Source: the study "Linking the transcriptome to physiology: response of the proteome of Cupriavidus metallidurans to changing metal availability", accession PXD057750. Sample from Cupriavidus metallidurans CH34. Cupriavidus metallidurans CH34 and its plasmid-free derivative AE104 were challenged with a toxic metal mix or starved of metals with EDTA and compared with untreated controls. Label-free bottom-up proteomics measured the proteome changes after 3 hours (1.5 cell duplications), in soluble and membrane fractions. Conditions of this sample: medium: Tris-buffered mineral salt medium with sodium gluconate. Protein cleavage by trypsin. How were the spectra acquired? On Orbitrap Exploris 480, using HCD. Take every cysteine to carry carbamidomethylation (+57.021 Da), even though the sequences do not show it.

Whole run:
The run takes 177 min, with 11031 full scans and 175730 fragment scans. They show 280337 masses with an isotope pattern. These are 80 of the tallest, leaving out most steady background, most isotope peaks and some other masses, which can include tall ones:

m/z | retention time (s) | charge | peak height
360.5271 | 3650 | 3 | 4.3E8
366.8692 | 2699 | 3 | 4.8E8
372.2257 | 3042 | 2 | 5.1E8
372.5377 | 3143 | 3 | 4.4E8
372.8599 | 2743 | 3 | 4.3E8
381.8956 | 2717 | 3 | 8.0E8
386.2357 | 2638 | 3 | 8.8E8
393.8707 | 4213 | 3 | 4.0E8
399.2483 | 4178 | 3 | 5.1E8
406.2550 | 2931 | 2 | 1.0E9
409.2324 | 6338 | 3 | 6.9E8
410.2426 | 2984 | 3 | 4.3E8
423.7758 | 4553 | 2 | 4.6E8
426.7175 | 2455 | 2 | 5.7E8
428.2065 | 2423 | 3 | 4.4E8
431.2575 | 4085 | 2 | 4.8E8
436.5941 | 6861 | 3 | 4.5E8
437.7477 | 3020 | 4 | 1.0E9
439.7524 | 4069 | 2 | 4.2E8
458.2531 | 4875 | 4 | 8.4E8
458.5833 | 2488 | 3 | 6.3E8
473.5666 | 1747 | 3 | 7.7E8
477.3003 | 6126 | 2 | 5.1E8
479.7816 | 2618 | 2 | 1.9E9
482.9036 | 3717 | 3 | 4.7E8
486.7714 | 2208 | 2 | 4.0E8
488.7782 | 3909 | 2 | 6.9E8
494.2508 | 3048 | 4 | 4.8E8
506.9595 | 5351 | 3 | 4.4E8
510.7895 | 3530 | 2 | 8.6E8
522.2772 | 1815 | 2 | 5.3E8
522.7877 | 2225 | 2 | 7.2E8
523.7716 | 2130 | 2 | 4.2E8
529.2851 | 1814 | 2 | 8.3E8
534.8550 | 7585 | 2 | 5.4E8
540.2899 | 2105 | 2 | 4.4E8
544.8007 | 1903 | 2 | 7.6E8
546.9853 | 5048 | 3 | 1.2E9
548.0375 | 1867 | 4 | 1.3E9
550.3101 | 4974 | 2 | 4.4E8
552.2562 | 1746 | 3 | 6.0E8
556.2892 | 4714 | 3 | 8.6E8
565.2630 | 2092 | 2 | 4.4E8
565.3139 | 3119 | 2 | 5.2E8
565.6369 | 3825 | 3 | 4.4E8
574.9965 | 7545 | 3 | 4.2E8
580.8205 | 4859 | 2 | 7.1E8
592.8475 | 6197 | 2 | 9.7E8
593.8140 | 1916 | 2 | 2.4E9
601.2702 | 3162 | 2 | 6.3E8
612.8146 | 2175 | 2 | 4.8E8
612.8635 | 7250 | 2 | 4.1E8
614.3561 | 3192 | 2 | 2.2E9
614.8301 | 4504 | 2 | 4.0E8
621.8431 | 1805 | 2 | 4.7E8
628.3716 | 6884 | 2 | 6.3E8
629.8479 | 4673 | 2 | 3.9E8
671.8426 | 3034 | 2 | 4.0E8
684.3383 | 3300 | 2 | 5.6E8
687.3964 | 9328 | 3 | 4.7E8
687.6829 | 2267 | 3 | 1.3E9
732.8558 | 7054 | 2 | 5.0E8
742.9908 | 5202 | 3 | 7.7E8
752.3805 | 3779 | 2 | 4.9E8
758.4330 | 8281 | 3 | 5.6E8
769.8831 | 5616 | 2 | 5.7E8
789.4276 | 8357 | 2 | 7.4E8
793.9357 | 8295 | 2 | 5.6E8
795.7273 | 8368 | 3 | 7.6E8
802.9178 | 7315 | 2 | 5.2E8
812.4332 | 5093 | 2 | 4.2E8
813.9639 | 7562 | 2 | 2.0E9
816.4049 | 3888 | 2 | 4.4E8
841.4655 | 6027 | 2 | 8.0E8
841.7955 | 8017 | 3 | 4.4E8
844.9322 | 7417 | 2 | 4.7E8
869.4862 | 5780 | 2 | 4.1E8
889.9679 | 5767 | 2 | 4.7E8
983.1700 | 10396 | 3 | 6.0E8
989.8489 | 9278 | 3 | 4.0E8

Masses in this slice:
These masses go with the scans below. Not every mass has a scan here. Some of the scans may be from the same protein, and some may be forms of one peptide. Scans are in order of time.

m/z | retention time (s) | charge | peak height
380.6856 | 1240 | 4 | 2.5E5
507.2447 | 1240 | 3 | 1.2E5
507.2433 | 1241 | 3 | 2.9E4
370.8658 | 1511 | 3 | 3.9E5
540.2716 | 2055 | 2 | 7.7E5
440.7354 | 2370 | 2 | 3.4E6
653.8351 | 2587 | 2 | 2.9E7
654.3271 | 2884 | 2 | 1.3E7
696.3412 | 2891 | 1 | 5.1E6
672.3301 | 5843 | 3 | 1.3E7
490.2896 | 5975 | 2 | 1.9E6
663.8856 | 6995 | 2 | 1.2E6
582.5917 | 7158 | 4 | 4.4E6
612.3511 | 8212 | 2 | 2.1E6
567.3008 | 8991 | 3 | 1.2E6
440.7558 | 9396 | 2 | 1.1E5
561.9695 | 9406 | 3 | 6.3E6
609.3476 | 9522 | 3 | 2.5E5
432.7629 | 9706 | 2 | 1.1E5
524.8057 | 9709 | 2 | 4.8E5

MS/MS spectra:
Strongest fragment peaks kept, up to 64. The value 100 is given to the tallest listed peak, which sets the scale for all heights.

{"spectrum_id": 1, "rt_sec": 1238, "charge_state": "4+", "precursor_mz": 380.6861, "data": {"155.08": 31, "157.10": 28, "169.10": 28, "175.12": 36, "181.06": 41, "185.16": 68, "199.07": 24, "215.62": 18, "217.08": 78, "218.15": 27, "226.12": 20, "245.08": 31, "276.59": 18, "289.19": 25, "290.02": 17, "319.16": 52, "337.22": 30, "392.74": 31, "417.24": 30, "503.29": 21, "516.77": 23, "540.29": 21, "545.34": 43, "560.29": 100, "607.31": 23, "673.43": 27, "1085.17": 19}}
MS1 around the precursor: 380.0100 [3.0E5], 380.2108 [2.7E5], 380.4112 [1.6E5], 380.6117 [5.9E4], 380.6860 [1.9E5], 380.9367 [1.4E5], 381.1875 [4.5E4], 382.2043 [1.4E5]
Top hit: GVDESDDEKKLER [confident]
Source protein: Elongation factor G 1 (fusA1, Q1LI29)
Peak labels: y1 175.12, y3 417.24, y4 545.34, y5 673.43, y5^2 337.22, y8^2 516.77, y9^2 560.29, b2 157.10, y6-18^2 392.74

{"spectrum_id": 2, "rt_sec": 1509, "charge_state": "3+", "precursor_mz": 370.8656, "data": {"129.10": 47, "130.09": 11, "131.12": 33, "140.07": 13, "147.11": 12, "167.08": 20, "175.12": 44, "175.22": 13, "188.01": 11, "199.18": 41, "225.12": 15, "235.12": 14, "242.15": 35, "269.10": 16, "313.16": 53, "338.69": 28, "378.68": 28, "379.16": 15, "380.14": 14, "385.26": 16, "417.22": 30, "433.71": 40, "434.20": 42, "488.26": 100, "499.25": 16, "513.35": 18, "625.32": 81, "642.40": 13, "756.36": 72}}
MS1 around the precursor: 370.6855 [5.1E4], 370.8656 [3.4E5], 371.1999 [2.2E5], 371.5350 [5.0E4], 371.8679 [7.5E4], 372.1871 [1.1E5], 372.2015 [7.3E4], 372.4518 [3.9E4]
Top hit: ILQMHANQR [probable]
Source protein: Elongation factor G 1 (fusA1, Q1LI29)
Peak labels: y1 175.12, y3 417.22, y4 488.26, y5 625.32, y5^2 313.16, y6 756.36, y6^2 378.68, y8^2 499.25, y7-17^2 434.20, b6-18^2 338.69, a2 199.18, internal LQ 242.15

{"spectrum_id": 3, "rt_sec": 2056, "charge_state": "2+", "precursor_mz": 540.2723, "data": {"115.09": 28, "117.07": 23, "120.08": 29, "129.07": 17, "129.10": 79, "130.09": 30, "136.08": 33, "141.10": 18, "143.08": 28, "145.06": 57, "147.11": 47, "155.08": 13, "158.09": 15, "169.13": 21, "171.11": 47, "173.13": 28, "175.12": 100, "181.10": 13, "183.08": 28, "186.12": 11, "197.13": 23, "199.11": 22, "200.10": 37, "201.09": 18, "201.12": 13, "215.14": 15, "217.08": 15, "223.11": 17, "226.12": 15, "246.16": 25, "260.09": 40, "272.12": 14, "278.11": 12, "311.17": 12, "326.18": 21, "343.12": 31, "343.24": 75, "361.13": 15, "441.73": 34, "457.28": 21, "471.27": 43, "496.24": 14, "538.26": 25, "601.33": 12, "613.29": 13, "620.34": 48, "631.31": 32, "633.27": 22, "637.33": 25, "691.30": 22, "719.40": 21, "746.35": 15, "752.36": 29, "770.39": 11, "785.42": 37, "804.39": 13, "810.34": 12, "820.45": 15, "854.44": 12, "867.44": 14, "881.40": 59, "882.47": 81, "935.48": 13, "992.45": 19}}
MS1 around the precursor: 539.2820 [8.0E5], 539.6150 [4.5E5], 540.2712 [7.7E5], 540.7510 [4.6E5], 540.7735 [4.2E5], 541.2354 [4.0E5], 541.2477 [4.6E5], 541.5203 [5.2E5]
Top hit: SGDTVYNPVK [confident]
Source protein: Elongation factor G 1 (fusA1, Q1LI29) (or a close relative)
Peak labels: y1 147.11, y3 343.24, y4 457.28, y5 620.34, y6 719.40, y7 820.45, y8 935.48, b2 145.06, b3 260.09, b4 361.13, y1-18 129.10, y1-17 130.09, b4-18 343.12, a2 117.07, internal NPV 311.17, imm Y 136.08

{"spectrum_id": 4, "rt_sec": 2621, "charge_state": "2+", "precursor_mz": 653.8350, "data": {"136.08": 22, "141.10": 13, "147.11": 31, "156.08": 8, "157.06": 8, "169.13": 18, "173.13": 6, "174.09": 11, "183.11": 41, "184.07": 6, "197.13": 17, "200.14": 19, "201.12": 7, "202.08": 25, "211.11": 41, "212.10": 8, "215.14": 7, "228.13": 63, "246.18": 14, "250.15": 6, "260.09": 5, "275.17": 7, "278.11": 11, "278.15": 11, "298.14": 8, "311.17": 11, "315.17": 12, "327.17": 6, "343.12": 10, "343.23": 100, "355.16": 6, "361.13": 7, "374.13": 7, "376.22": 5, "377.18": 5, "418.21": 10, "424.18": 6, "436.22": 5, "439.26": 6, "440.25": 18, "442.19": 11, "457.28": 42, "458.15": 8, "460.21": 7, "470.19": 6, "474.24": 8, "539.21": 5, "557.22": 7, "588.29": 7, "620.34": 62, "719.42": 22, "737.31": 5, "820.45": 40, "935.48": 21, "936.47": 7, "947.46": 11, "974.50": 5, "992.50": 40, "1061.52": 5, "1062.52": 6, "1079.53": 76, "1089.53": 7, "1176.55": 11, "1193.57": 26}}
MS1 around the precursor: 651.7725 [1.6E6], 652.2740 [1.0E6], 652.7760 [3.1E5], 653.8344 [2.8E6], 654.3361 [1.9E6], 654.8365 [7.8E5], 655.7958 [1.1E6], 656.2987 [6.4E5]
Relative to scan 3, the neutral mass is about 227.13 Da heavier. Recurring here: that scan's y1, y3, y4, y5, y7 and y8.
Top hit: INSGDTVYNPVK [confident]
Source protein: Elongation factor G 1 (fusA1, Q1LI29)
Peak labels: y1 147.11, y2 246.18, y3 343.23, y4 457.28, y5 620.34, y7 820.45, y8 935.48, y9 992.50, y10 1079.53, b2 228.13, b3 315.17, y4-18 439.26, y4-17 440.25, y9-18 974.50, y10-18 1061.52, y11-17 1176.55, y11-18^2 588.29, b2-17 211.11, b3-17 298.14, b4-17 355.16, b5-17 470.19, a2 200.14, internal PV-28 169.13, internal TV-28 173.13, internal NS-28 174.09, internal TV-18 183.11, internal NS-18 184.07, internal PV 197.13, internal TV 201.12, internal NS 202.08, internal NP 212.10, internal SGD 260.09, internal YN 278.11, internal NPV 311.17, internal SGDT 361.13, internal NSGD 374.13, internal VYN 377.18, internal VYNP 474.24, imm Y 136.08, y10-18 iso1 1062.52

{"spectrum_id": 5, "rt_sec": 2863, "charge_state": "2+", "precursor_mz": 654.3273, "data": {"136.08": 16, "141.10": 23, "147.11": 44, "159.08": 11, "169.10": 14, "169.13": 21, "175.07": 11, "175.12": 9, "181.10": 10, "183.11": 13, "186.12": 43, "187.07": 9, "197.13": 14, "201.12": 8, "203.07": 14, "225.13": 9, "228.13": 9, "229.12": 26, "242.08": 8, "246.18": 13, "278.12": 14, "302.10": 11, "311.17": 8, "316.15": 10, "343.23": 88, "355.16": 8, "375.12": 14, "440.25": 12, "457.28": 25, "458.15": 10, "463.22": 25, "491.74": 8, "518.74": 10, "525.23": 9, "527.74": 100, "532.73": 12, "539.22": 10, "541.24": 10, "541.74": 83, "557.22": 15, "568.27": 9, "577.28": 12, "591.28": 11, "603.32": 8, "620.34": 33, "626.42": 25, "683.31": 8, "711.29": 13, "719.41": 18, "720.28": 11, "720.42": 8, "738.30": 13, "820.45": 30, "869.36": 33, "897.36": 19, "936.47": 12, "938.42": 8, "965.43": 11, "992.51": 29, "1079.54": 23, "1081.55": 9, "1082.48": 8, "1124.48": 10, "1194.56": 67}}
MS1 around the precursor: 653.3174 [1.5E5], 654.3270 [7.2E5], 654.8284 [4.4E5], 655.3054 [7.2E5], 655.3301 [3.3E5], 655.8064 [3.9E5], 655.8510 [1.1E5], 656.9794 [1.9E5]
Relative to scan 4, the neutral mass is about 0.98 Da heavier. The peaks in common include scan 4's y1, y2, y3, y4, y5, y7, y9 and y10. Shifted by that mass: that scan's b2 to 229.12, b3 to 316.15.
Top hit: IN[Deamidated]SGDTVYNPVK [confident]
Source protein: Elongation factor G 1 (fusA1, Q1LI29)
Peak labels: y1 147.11, y2 246.18, y3 343.23, y4 457.28, y5 620.34, y6 719.41, y7 820.45, y9 992.51, y10 1079.54, y11 1194.56, b2 229.12, b3 316.15, b9 965.43, y4-17 440.25, y5-17 603.32, b4-18 355.16, a2 201.12, internal NPV 311.17, internal N[Deamidated]SGD 375.12, imm Y 136.08

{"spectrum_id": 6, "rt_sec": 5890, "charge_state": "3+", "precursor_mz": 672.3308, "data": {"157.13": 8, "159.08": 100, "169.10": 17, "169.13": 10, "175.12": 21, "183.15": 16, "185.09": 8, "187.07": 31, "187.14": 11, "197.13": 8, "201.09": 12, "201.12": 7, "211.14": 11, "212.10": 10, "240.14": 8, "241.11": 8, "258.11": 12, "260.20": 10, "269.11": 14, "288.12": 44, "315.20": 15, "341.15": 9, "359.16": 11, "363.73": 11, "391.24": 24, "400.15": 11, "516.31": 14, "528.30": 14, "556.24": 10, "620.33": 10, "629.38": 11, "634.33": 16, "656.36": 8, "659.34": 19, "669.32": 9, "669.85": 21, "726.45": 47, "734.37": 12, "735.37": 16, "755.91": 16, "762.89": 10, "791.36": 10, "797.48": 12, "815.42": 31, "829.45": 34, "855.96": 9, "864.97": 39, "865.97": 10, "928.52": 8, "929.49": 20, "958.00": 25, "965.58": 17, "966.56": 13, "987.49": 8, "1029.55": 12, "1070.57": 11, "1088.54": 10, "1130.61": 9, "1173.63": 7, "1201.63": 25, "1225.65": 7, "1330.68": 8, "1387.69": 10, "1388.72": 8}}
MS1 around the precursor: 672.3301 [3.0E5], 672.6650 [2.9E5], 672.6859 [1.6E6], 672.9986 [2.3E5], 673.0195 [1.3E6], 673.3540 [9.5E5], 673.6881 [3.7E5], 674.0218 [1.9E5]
Top hit: DATTGDTLCDPAAPIVLER [probable]
Source protein: Elongation factor G 1 (fusA1, Q1LI29)
Peak labels: y1 175.12, y4 516.31, y5^2 315.20, y6 726.45, y6^2 363.73, y7 797.48, y9 965.58, b2 187.07, b3 288.12, a2 159.08, internal PAA 240.14

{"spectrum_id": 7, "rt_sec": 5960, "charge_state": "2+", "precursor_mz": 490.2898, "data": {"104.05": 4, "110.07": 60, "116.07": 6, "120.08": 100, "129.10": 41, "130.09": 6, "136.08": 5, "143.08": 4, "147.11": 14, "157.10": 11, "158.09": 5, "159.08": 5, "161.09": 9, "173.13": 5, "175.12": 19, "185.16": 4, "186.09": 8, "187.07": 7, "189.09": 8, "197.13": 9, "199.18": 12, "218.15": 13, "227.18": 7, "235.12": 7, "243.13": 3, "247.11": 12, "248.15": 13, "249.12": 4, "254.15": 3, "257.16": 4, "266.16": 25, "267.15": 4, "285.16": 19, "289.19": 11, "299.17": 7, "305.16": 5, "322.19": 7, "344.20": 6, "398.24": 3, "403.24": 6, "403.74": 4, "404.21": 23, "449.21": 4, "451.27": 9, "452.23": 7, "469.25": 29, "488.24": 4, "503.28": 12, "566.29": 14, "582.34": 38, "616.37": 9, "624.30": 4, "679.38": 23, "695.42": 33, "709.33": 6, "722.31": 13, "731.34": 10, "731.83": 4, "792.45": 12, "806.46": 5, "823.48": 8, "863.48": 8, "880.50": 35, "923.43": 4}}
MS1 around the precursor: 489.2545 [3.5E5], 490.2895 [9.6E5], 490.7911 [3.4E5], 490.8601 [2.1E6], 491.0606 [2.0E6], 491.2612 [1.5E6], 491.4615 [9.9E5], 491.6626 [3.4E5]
Top hit: VGQLIFFR [confident]
Source protein: Elongation factor G 1 (fusA1, Q1LI29) (or a close relative)
Peak labels: y1 175.12, y2 322.19, y3 469.25, y4 582.34, y5 695.42, y6 823.48, y7 880.50, b2 157.10, b3 285.16, b4 398.24, y1-17 158.09, y2-17 305.16, y3-17 452.23, y6-17 806.46, y7-17 863.48, a2 129.10, a3 257.16, internal GQ 186.09, internal LI-28 199.18, internal LI 227.18, internal GQL 299.17, imm F 120.08

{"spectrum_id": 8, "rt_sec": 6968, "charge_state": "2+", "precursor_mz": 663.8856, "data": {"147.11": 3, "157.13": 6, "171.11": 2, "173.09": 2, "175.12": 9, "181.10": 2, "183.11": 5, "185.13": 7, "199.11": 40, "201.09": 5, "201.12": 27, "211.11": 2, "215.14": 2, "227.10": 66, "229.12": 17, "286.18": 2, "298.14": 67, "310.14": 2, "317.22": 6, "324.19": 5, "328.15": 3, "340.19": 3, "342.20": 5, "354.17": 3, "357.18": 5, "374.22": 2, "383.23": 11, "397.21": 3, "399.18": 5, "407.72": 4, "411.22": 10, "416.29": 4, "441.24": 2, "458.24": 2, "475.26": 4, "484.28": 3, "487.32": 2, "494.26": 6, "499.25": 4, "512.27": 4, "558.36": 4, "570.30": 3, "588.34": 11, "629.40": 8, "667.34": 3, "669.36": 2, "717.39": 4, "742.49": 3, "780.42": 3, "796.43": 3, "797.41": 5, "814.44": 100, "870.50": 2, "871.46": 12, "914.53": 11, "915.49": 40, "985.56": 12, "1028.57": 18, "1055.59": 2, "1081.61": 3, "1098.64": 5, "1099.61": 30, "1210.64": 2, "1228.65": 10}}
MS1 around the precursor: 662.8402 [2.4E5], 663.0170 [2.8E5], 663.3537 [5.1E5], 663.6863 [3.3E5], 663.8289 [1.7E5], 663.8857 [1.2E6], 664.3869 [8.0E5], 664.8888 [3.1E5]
Top hit: EVLAGDIAAAVGLK [confident]
Source protein: Elongation factor G 1 (fusA1, Q1LI29)
Peak labels: y1 147.11, y3 317.22, y4 416.29, y5 487.32, y6 558.36, y7 629.40, y8 742.49, y10 914.53, y11 985.56, y12 1098.64, b2 229.12, b3 342.20, y11-18^2 484.28, b2-18 211.11, b3-18 324.19, a2 201.12

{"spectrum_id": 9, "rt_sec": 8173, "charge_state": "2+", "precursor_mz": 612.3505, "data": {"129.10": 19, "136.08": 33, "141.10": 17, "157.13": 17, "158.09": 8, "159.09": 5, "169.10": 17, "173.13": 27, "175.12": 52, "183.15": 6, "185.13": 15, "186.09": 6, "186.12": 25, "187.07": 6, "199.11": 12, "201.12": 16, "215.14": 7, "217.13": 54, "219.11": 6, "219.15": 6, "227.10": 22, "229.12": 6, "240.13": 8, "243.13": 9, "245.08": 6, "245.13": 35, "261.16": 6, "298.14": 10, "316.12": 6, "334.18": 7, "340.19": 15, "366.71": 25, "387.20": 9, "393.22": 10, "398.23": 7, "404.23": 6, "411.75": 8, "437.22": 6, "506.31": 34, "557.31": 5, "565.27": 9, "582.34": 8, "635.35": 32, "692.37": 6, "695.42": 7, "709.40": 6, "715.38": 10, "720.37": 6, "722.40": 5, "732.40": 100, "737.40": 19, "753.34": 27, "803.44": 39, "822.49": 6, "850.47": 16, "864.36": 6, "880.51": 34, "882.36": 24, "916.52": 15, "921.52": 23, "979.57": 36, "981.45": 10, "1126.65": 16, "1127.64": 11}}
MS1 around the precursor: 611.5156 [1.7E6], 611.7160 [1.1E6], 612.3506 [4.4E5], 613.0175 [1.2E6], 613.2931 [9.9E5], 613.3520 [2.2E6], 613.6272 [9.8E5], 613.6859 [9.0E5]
Against scan 7, the neutral mass is about 244.12 Da heavier. Recurring here: scan 7's y1, y4, y5 and y7.
Top hit: PFVGQLIFFR [confident]
Source protein: Elongation factor G 1 (fusA1, Q1LI29) (or a close relative)
Peak labels: y1 175.12, y4 582.34, y5 695.42, y7 880.51, y8 979.57, y9 1126.65, b2 245.13, y1-17 158.09, a2 217.13

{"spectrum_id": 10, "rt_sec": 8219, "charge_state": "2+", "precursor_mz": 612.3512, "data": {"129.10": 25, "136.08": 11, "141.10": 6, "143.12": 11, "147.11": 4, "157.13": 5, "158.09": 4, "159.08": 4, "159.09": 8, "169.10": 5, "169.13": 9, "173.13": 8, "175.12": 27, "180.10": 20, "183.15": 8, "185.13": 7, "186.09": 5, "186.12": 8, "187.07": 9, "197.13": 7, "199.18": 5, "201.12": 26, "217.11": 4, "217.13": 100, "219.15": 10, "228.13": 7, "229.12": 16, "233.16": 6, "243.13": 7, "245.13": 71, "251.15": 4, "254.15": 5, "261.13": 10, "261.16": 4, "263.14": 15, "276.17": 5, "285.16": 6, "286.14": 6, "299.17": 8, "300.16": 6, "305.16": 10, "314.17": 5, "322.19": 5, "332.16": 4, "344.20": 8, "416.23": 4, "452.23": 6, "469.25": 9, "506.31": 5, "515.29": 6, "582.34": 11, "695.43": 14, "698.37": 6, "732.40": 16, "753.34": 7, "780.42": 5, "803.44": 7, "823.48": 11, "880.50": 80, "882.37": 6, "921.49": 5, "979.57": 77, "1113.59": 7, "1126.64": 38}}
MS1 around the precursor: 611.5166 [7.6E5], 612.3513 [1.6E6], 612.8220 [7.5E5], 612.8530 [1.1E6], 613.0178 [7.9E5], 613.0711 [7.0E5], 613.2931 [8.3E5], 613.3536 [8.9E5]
Same precursor as scan 9. The peaks in common include scan 9's b2, y1, y4, y5, y7, y8 and y9.
Top hit: PFVGQLIFFR [confident]
Source protein: Elongation factor G 1 (fusA1, Q1LI29) (or a close relative)
Peak labels: y1 175.12, y2 322.19, y3 469.25, y4 582.34, y5 695.43, y6 823.48, y7 880.50, y8 979.57, y9 1126.64, b2 245.13, b3 344.20, y1-17 158.09, y2-17 305.16, y3-17 452.23, a2 217.13, internal GQ 186.09, internal IF-28 233.16, internal IF 261.16, internal VGQ 285.16, internal GQL 299.17

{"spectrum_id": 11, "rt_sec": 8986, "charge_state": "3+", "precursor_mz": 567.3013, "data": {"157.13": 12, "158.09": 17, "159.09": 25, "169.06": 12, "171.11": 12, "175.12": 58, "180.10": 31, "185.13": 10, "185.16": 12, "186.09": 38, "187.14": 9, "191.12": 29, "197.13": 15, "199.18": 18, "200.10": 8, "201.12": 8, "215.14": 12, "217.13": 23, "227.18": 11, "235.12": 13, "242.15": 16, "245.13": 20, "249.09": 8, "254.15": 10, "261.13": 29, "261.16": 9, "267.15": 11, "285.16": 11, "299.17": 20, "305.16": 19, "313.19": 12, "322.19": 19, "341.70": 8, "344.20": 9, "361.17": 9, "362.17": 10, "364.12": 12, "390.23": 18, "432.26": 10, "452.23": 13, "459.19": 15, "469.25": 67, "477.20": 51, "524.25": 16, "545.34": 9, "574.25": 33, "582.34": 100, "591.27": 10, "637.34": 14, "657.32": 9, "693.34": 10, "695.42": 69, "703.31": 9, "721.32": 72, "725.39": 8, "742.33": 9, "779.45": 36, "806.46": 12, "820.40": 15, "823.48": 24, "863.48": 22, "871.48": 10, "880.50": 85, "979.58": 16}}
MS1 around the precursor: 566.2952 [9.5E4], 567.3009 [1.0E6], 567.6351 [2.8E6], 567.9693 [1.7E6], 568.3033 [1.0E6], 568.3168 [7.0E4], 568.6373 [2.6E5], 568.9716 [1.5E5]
Compared with scan 10, this peptide measures about 476.19 Da heavier. Shared peaks include that scan's y1, y2, y3, y4, y5, y6, y7 and y8. Shifted by that mass: that scan's b2 to 721.32 (b6 here), b3 to 820.40 (b7 here).
Top hit: IM[Oxidation]TDPFVGQLIFFR [confident]
Source protein: Elongation factor G 1 (fusA1, Q1LI29) (or a close relative)
Peak labels: y1 175.12, y2 322.19, y3 469.25, y4 582.34, y5 695.42, y6 823.48, y7 880.50, y8 979.58, b2 261.13, b3 362.17, b4 477.20, b5 574.25, b6 721.32, b7 820.40, y1-17 158.09, y2-17 305.16, y3-17 452.23, y6-17 806.46, y7-17 863.48, b2-64 197.13, b6-64 657.32, b6-18 703.31, internal GQ 186.09, internal LI-28 199.18, internal PF-28 217.13, internal LI 227.18, internal QL 242.15, internal PF 245.13, internal M[Oxidation]T 249.09, internal IF 261.16, internal VGQ 285.16, internal GQL 299.17, internal PFV 344.20, internal M[Oxidation]TD 364.12

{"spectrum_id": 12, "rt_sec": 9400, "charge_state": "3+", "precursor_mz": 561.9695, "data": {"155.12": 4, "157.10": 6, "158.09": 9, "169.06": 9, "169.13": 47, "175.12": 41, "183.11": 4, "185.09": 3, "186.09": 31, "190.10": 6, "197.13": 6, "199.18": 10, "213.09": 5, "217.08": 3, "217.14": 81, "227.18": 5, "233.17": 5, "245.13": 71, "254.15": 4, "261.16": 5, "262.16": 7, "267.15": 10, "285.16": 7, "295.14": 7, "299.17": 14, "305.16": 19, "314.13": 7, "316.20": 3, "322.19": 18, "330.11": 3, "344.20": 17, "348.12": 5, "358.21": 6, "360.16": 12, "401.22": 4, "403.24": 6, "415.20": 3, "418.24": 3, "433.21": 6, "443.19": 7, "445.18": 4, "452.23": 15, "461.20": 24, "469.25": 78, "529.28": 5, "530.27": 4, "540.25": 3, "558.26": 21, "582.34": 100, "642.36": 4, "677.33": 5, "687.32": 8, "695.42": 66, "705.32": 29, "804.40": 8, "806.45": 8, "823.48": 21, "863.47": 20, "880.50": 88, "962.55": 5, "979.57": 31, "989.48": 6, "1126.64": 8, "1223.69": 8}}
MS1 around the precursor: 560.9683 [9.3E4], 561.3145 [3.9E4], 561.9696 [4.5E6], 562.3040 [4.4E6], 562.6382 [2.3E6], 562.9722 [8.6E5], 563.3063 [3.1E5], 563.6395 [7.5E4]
Relative to scan 11, this peptide measures about 16.00 Da lighter. The peaks in common include scan 11's y1, y2, y3, y4, y5, y6, y7 and y8. Shifted by that mass: scan 11's b2 to 245.13, b4 to 461.20, b5 to 558.26, b6 to 705.32, b7 to 804.40.
Top hit: IMTDPFVGQLIFFR [confident]
Source protein: Elongation factor G 1 (fusA1, Q1LI29) (or a close relative)
Peak labels: y1 175.12, y2 322.19, y3 469.25, y4 582.34, y5 695.42, y6 823.48, y7 880.50, y8 979.57, y9 1126.64, y10 1223.69, b2 245.13, b4 461.20, b5 558.26, b6 705.32, b7 804.40, b9 989.48, y1-17 158.09, y2-17 305.16, y3-17 452.23, y6-17 806.45, y7-17 863.47, y8-17 962.55, b4-18 443.19, b5-18 540.25, b6-18 687.32, a2 217.14, a4 433.21, a6 677.33, internal VG 157.10, internal DP-28 185.09, internal GQ 186.09, internal LI-28 199.18, internal DP 213.09, internal TD 217.08, internal LI 227.18, internal IF-28 233.17, internal IF 261.16, internal FF-28 267.15, internal VGQ 285.16, internal FF 295.14, internal GQL 299.17, internal TDP 314.13, internal MTD-18 330.11, internal PFV 344.20, internal MTD 348.12, internal DPF 360.16, internal PFVG 401.22, internal MTDP 445.18, internal PFVGQ 529.28, internal PFVGQL 642.36

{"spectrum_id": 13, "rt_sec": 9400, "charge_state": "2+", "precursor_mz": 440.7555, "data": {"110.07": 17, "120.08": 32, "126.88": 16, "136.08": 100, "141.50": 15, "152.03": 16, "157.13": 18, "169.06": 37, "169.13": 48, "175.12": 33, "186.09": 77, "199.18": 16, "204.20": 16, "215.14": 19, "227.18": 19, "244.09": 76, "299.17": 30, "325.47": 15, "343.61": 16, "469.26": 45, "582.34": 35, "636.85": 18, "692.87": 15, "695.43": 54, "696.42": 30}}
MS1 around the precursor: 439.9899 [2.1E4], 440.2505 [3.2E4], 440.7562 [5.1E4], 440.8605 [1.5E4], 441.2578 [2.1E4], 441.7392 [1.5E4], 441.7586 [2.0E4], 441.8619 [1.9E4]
Compared with scan 7, the neutral mass is about 99.07 Da lighter. Shared peaks include scan 7's y1, y3 and y4. Moved by the same mass: that scan's b3 to 186.09 (b2 here), b4 to 299.17 (b3 here).
Top hit: GQLIFFR [probable]
Source protein: Elongation factor G 1 (fusA1, Q1LI29) (or a close relative)
Peak labels: y1 175.12, y3 469.26, y4 582.34, b2 186.09, b3 299.17, b2-17 169.06, internal LI-28 199.18, internal LI 227.18, imm F 120.08

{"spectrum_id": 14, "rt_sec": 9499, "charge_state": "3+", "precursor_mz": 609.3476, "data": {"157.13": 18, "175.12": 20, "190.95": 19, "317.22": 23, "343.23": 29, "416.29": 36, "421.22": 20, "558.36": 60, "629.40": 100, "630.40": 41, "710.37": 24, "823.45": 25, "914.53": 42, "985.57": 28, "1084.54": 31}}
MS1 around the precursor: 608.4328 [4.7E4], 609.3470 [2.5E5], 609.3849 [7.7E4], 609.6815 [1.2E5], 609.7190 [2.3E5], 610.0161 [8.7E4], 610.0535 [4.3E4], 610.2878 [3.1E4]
Relative to scan 8, this peptide measures about 499.26 Da heavier. Shared peaks include that scan's y3, y4, y6, y7, y10 and y11.
Top hit: EEIKEVLAGDIAAAVGLK [probable]
Source protein: Elongation factor G 1 (fusA1, Q1LI29)
Peak labels: y3 317.22, y4 416.29, y6 558.36, y7 629.40, y10 914.53, y11 985.57, b10 1084.54, b6-18 710.37, b7-18 823.45

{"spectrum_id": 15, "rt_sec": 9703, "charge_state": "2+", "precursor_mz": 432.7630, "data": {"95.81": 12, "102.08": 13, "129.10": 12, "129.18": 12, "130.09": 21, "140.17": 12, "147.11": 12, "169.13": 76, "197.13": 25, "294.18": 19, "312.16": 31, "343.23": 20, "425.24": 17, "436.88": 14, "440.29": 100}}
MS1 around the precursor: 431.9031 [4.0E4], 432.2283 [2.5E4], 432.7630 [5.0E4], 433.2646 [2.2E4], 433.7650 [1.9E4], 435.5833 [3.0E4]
Top hit: PVDIPPVK [confident]
Source protein: Elongation factor G 1 (fusA1, Q1LI29)
Peak labels: y1 147.11, y3 343.23, y4 440.29, b2 197.13, b3 312.16, b4 425.24, y1-18 129.10, y1-17 130.09, a2 169.13, internal PPV 294.18

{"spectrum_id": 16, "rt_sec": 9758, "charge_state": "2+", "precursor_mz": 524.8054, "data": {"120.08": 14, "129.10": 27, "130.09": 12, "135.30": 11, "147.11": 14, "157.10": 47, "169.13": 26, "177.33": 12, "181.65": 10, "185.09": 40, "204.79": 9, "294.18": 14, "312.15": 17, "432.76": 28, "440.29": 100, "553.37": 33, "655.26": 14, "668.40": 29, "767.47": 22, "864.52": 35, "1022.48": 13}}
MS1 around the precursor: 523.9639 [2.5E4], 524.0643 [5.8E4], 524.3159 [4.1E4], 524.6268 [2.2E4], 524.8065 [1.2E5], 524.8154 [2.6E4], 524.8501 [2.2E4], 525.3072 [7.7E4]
Top hit: PSPVDIPPVK [confident]
Source protein: Elongation factor G 1 (fusA1, Q1LI29)
Peak labels: y1 147.11, y4 440.29, y5 553.37, y6 668.40, y7 767.47, y8 864.52, y8^2 432.76, b2 185.09, y1-18 129.10, y1-17 130.09, a2 157.10, internal PPV 294.18, internal PVD 312.15

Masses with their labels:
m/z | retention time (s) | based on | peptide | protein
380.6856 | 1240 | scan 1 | GVDESDDEKKLER | fusA1
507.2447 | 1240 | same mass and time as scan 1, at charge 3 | GVDESDDEKKLER | fusA1
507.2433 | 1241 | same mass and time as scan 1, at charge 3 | GVDESDDEKKLER | fusA1
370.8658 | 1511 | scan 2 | ILQMHANQR | fusA1
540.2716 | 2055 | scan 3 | SGDTVYNPVK | fusA1 (or a close relative)
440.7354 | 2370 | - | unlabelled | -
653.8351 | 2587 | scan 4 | INSGDTVYNPVK | fusA1
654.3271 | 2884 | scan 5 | IN[Deamidated]SGDTVYNPVK | fusA1
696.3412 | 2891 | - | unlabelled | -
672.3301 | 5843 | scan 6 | DATTGDTLCDPAAPIVLER | fusA1
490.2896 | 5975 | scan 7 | VGQLIFFR | fusA1 (or a close relative)
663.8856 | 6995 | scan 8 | EVLAGDIAAAVGLK | fusA1
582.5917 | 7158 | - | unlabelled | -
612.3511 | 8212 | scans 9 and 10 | PFVGQLIFFR | fusA1 (or a close relative)
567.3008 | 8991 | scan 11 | IM[Oxidation]TDPFVGQLIFFR | fusA1 (or a close relative)
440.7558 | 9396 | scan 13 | GQLIFFR | fusA1 (or a close relative)
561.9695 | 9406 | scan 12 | IMTDPFVGQLIFFR | fusA1 (or a close relative)
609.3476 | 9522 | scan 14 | EEIKEVLAGDIAAAVGLK | fusA1
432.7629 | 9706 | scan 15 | PVDIPPVK | fusA1
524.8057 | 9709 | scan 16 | PSPVDIPPVK | fusA1

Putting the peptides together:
- Scans 1, 2, 3, 4, 5, 6, 7, 8, 9, 10, 11, 12, 13, 14, 15 and 16: 13 peptides of Elongation factor G 1 (fusA1, Q1LI29). These scans cover residues 287-309, 324-337, 343-354 and 363-408 of its 703 residues. 5 of the peptides could also come from a close relative.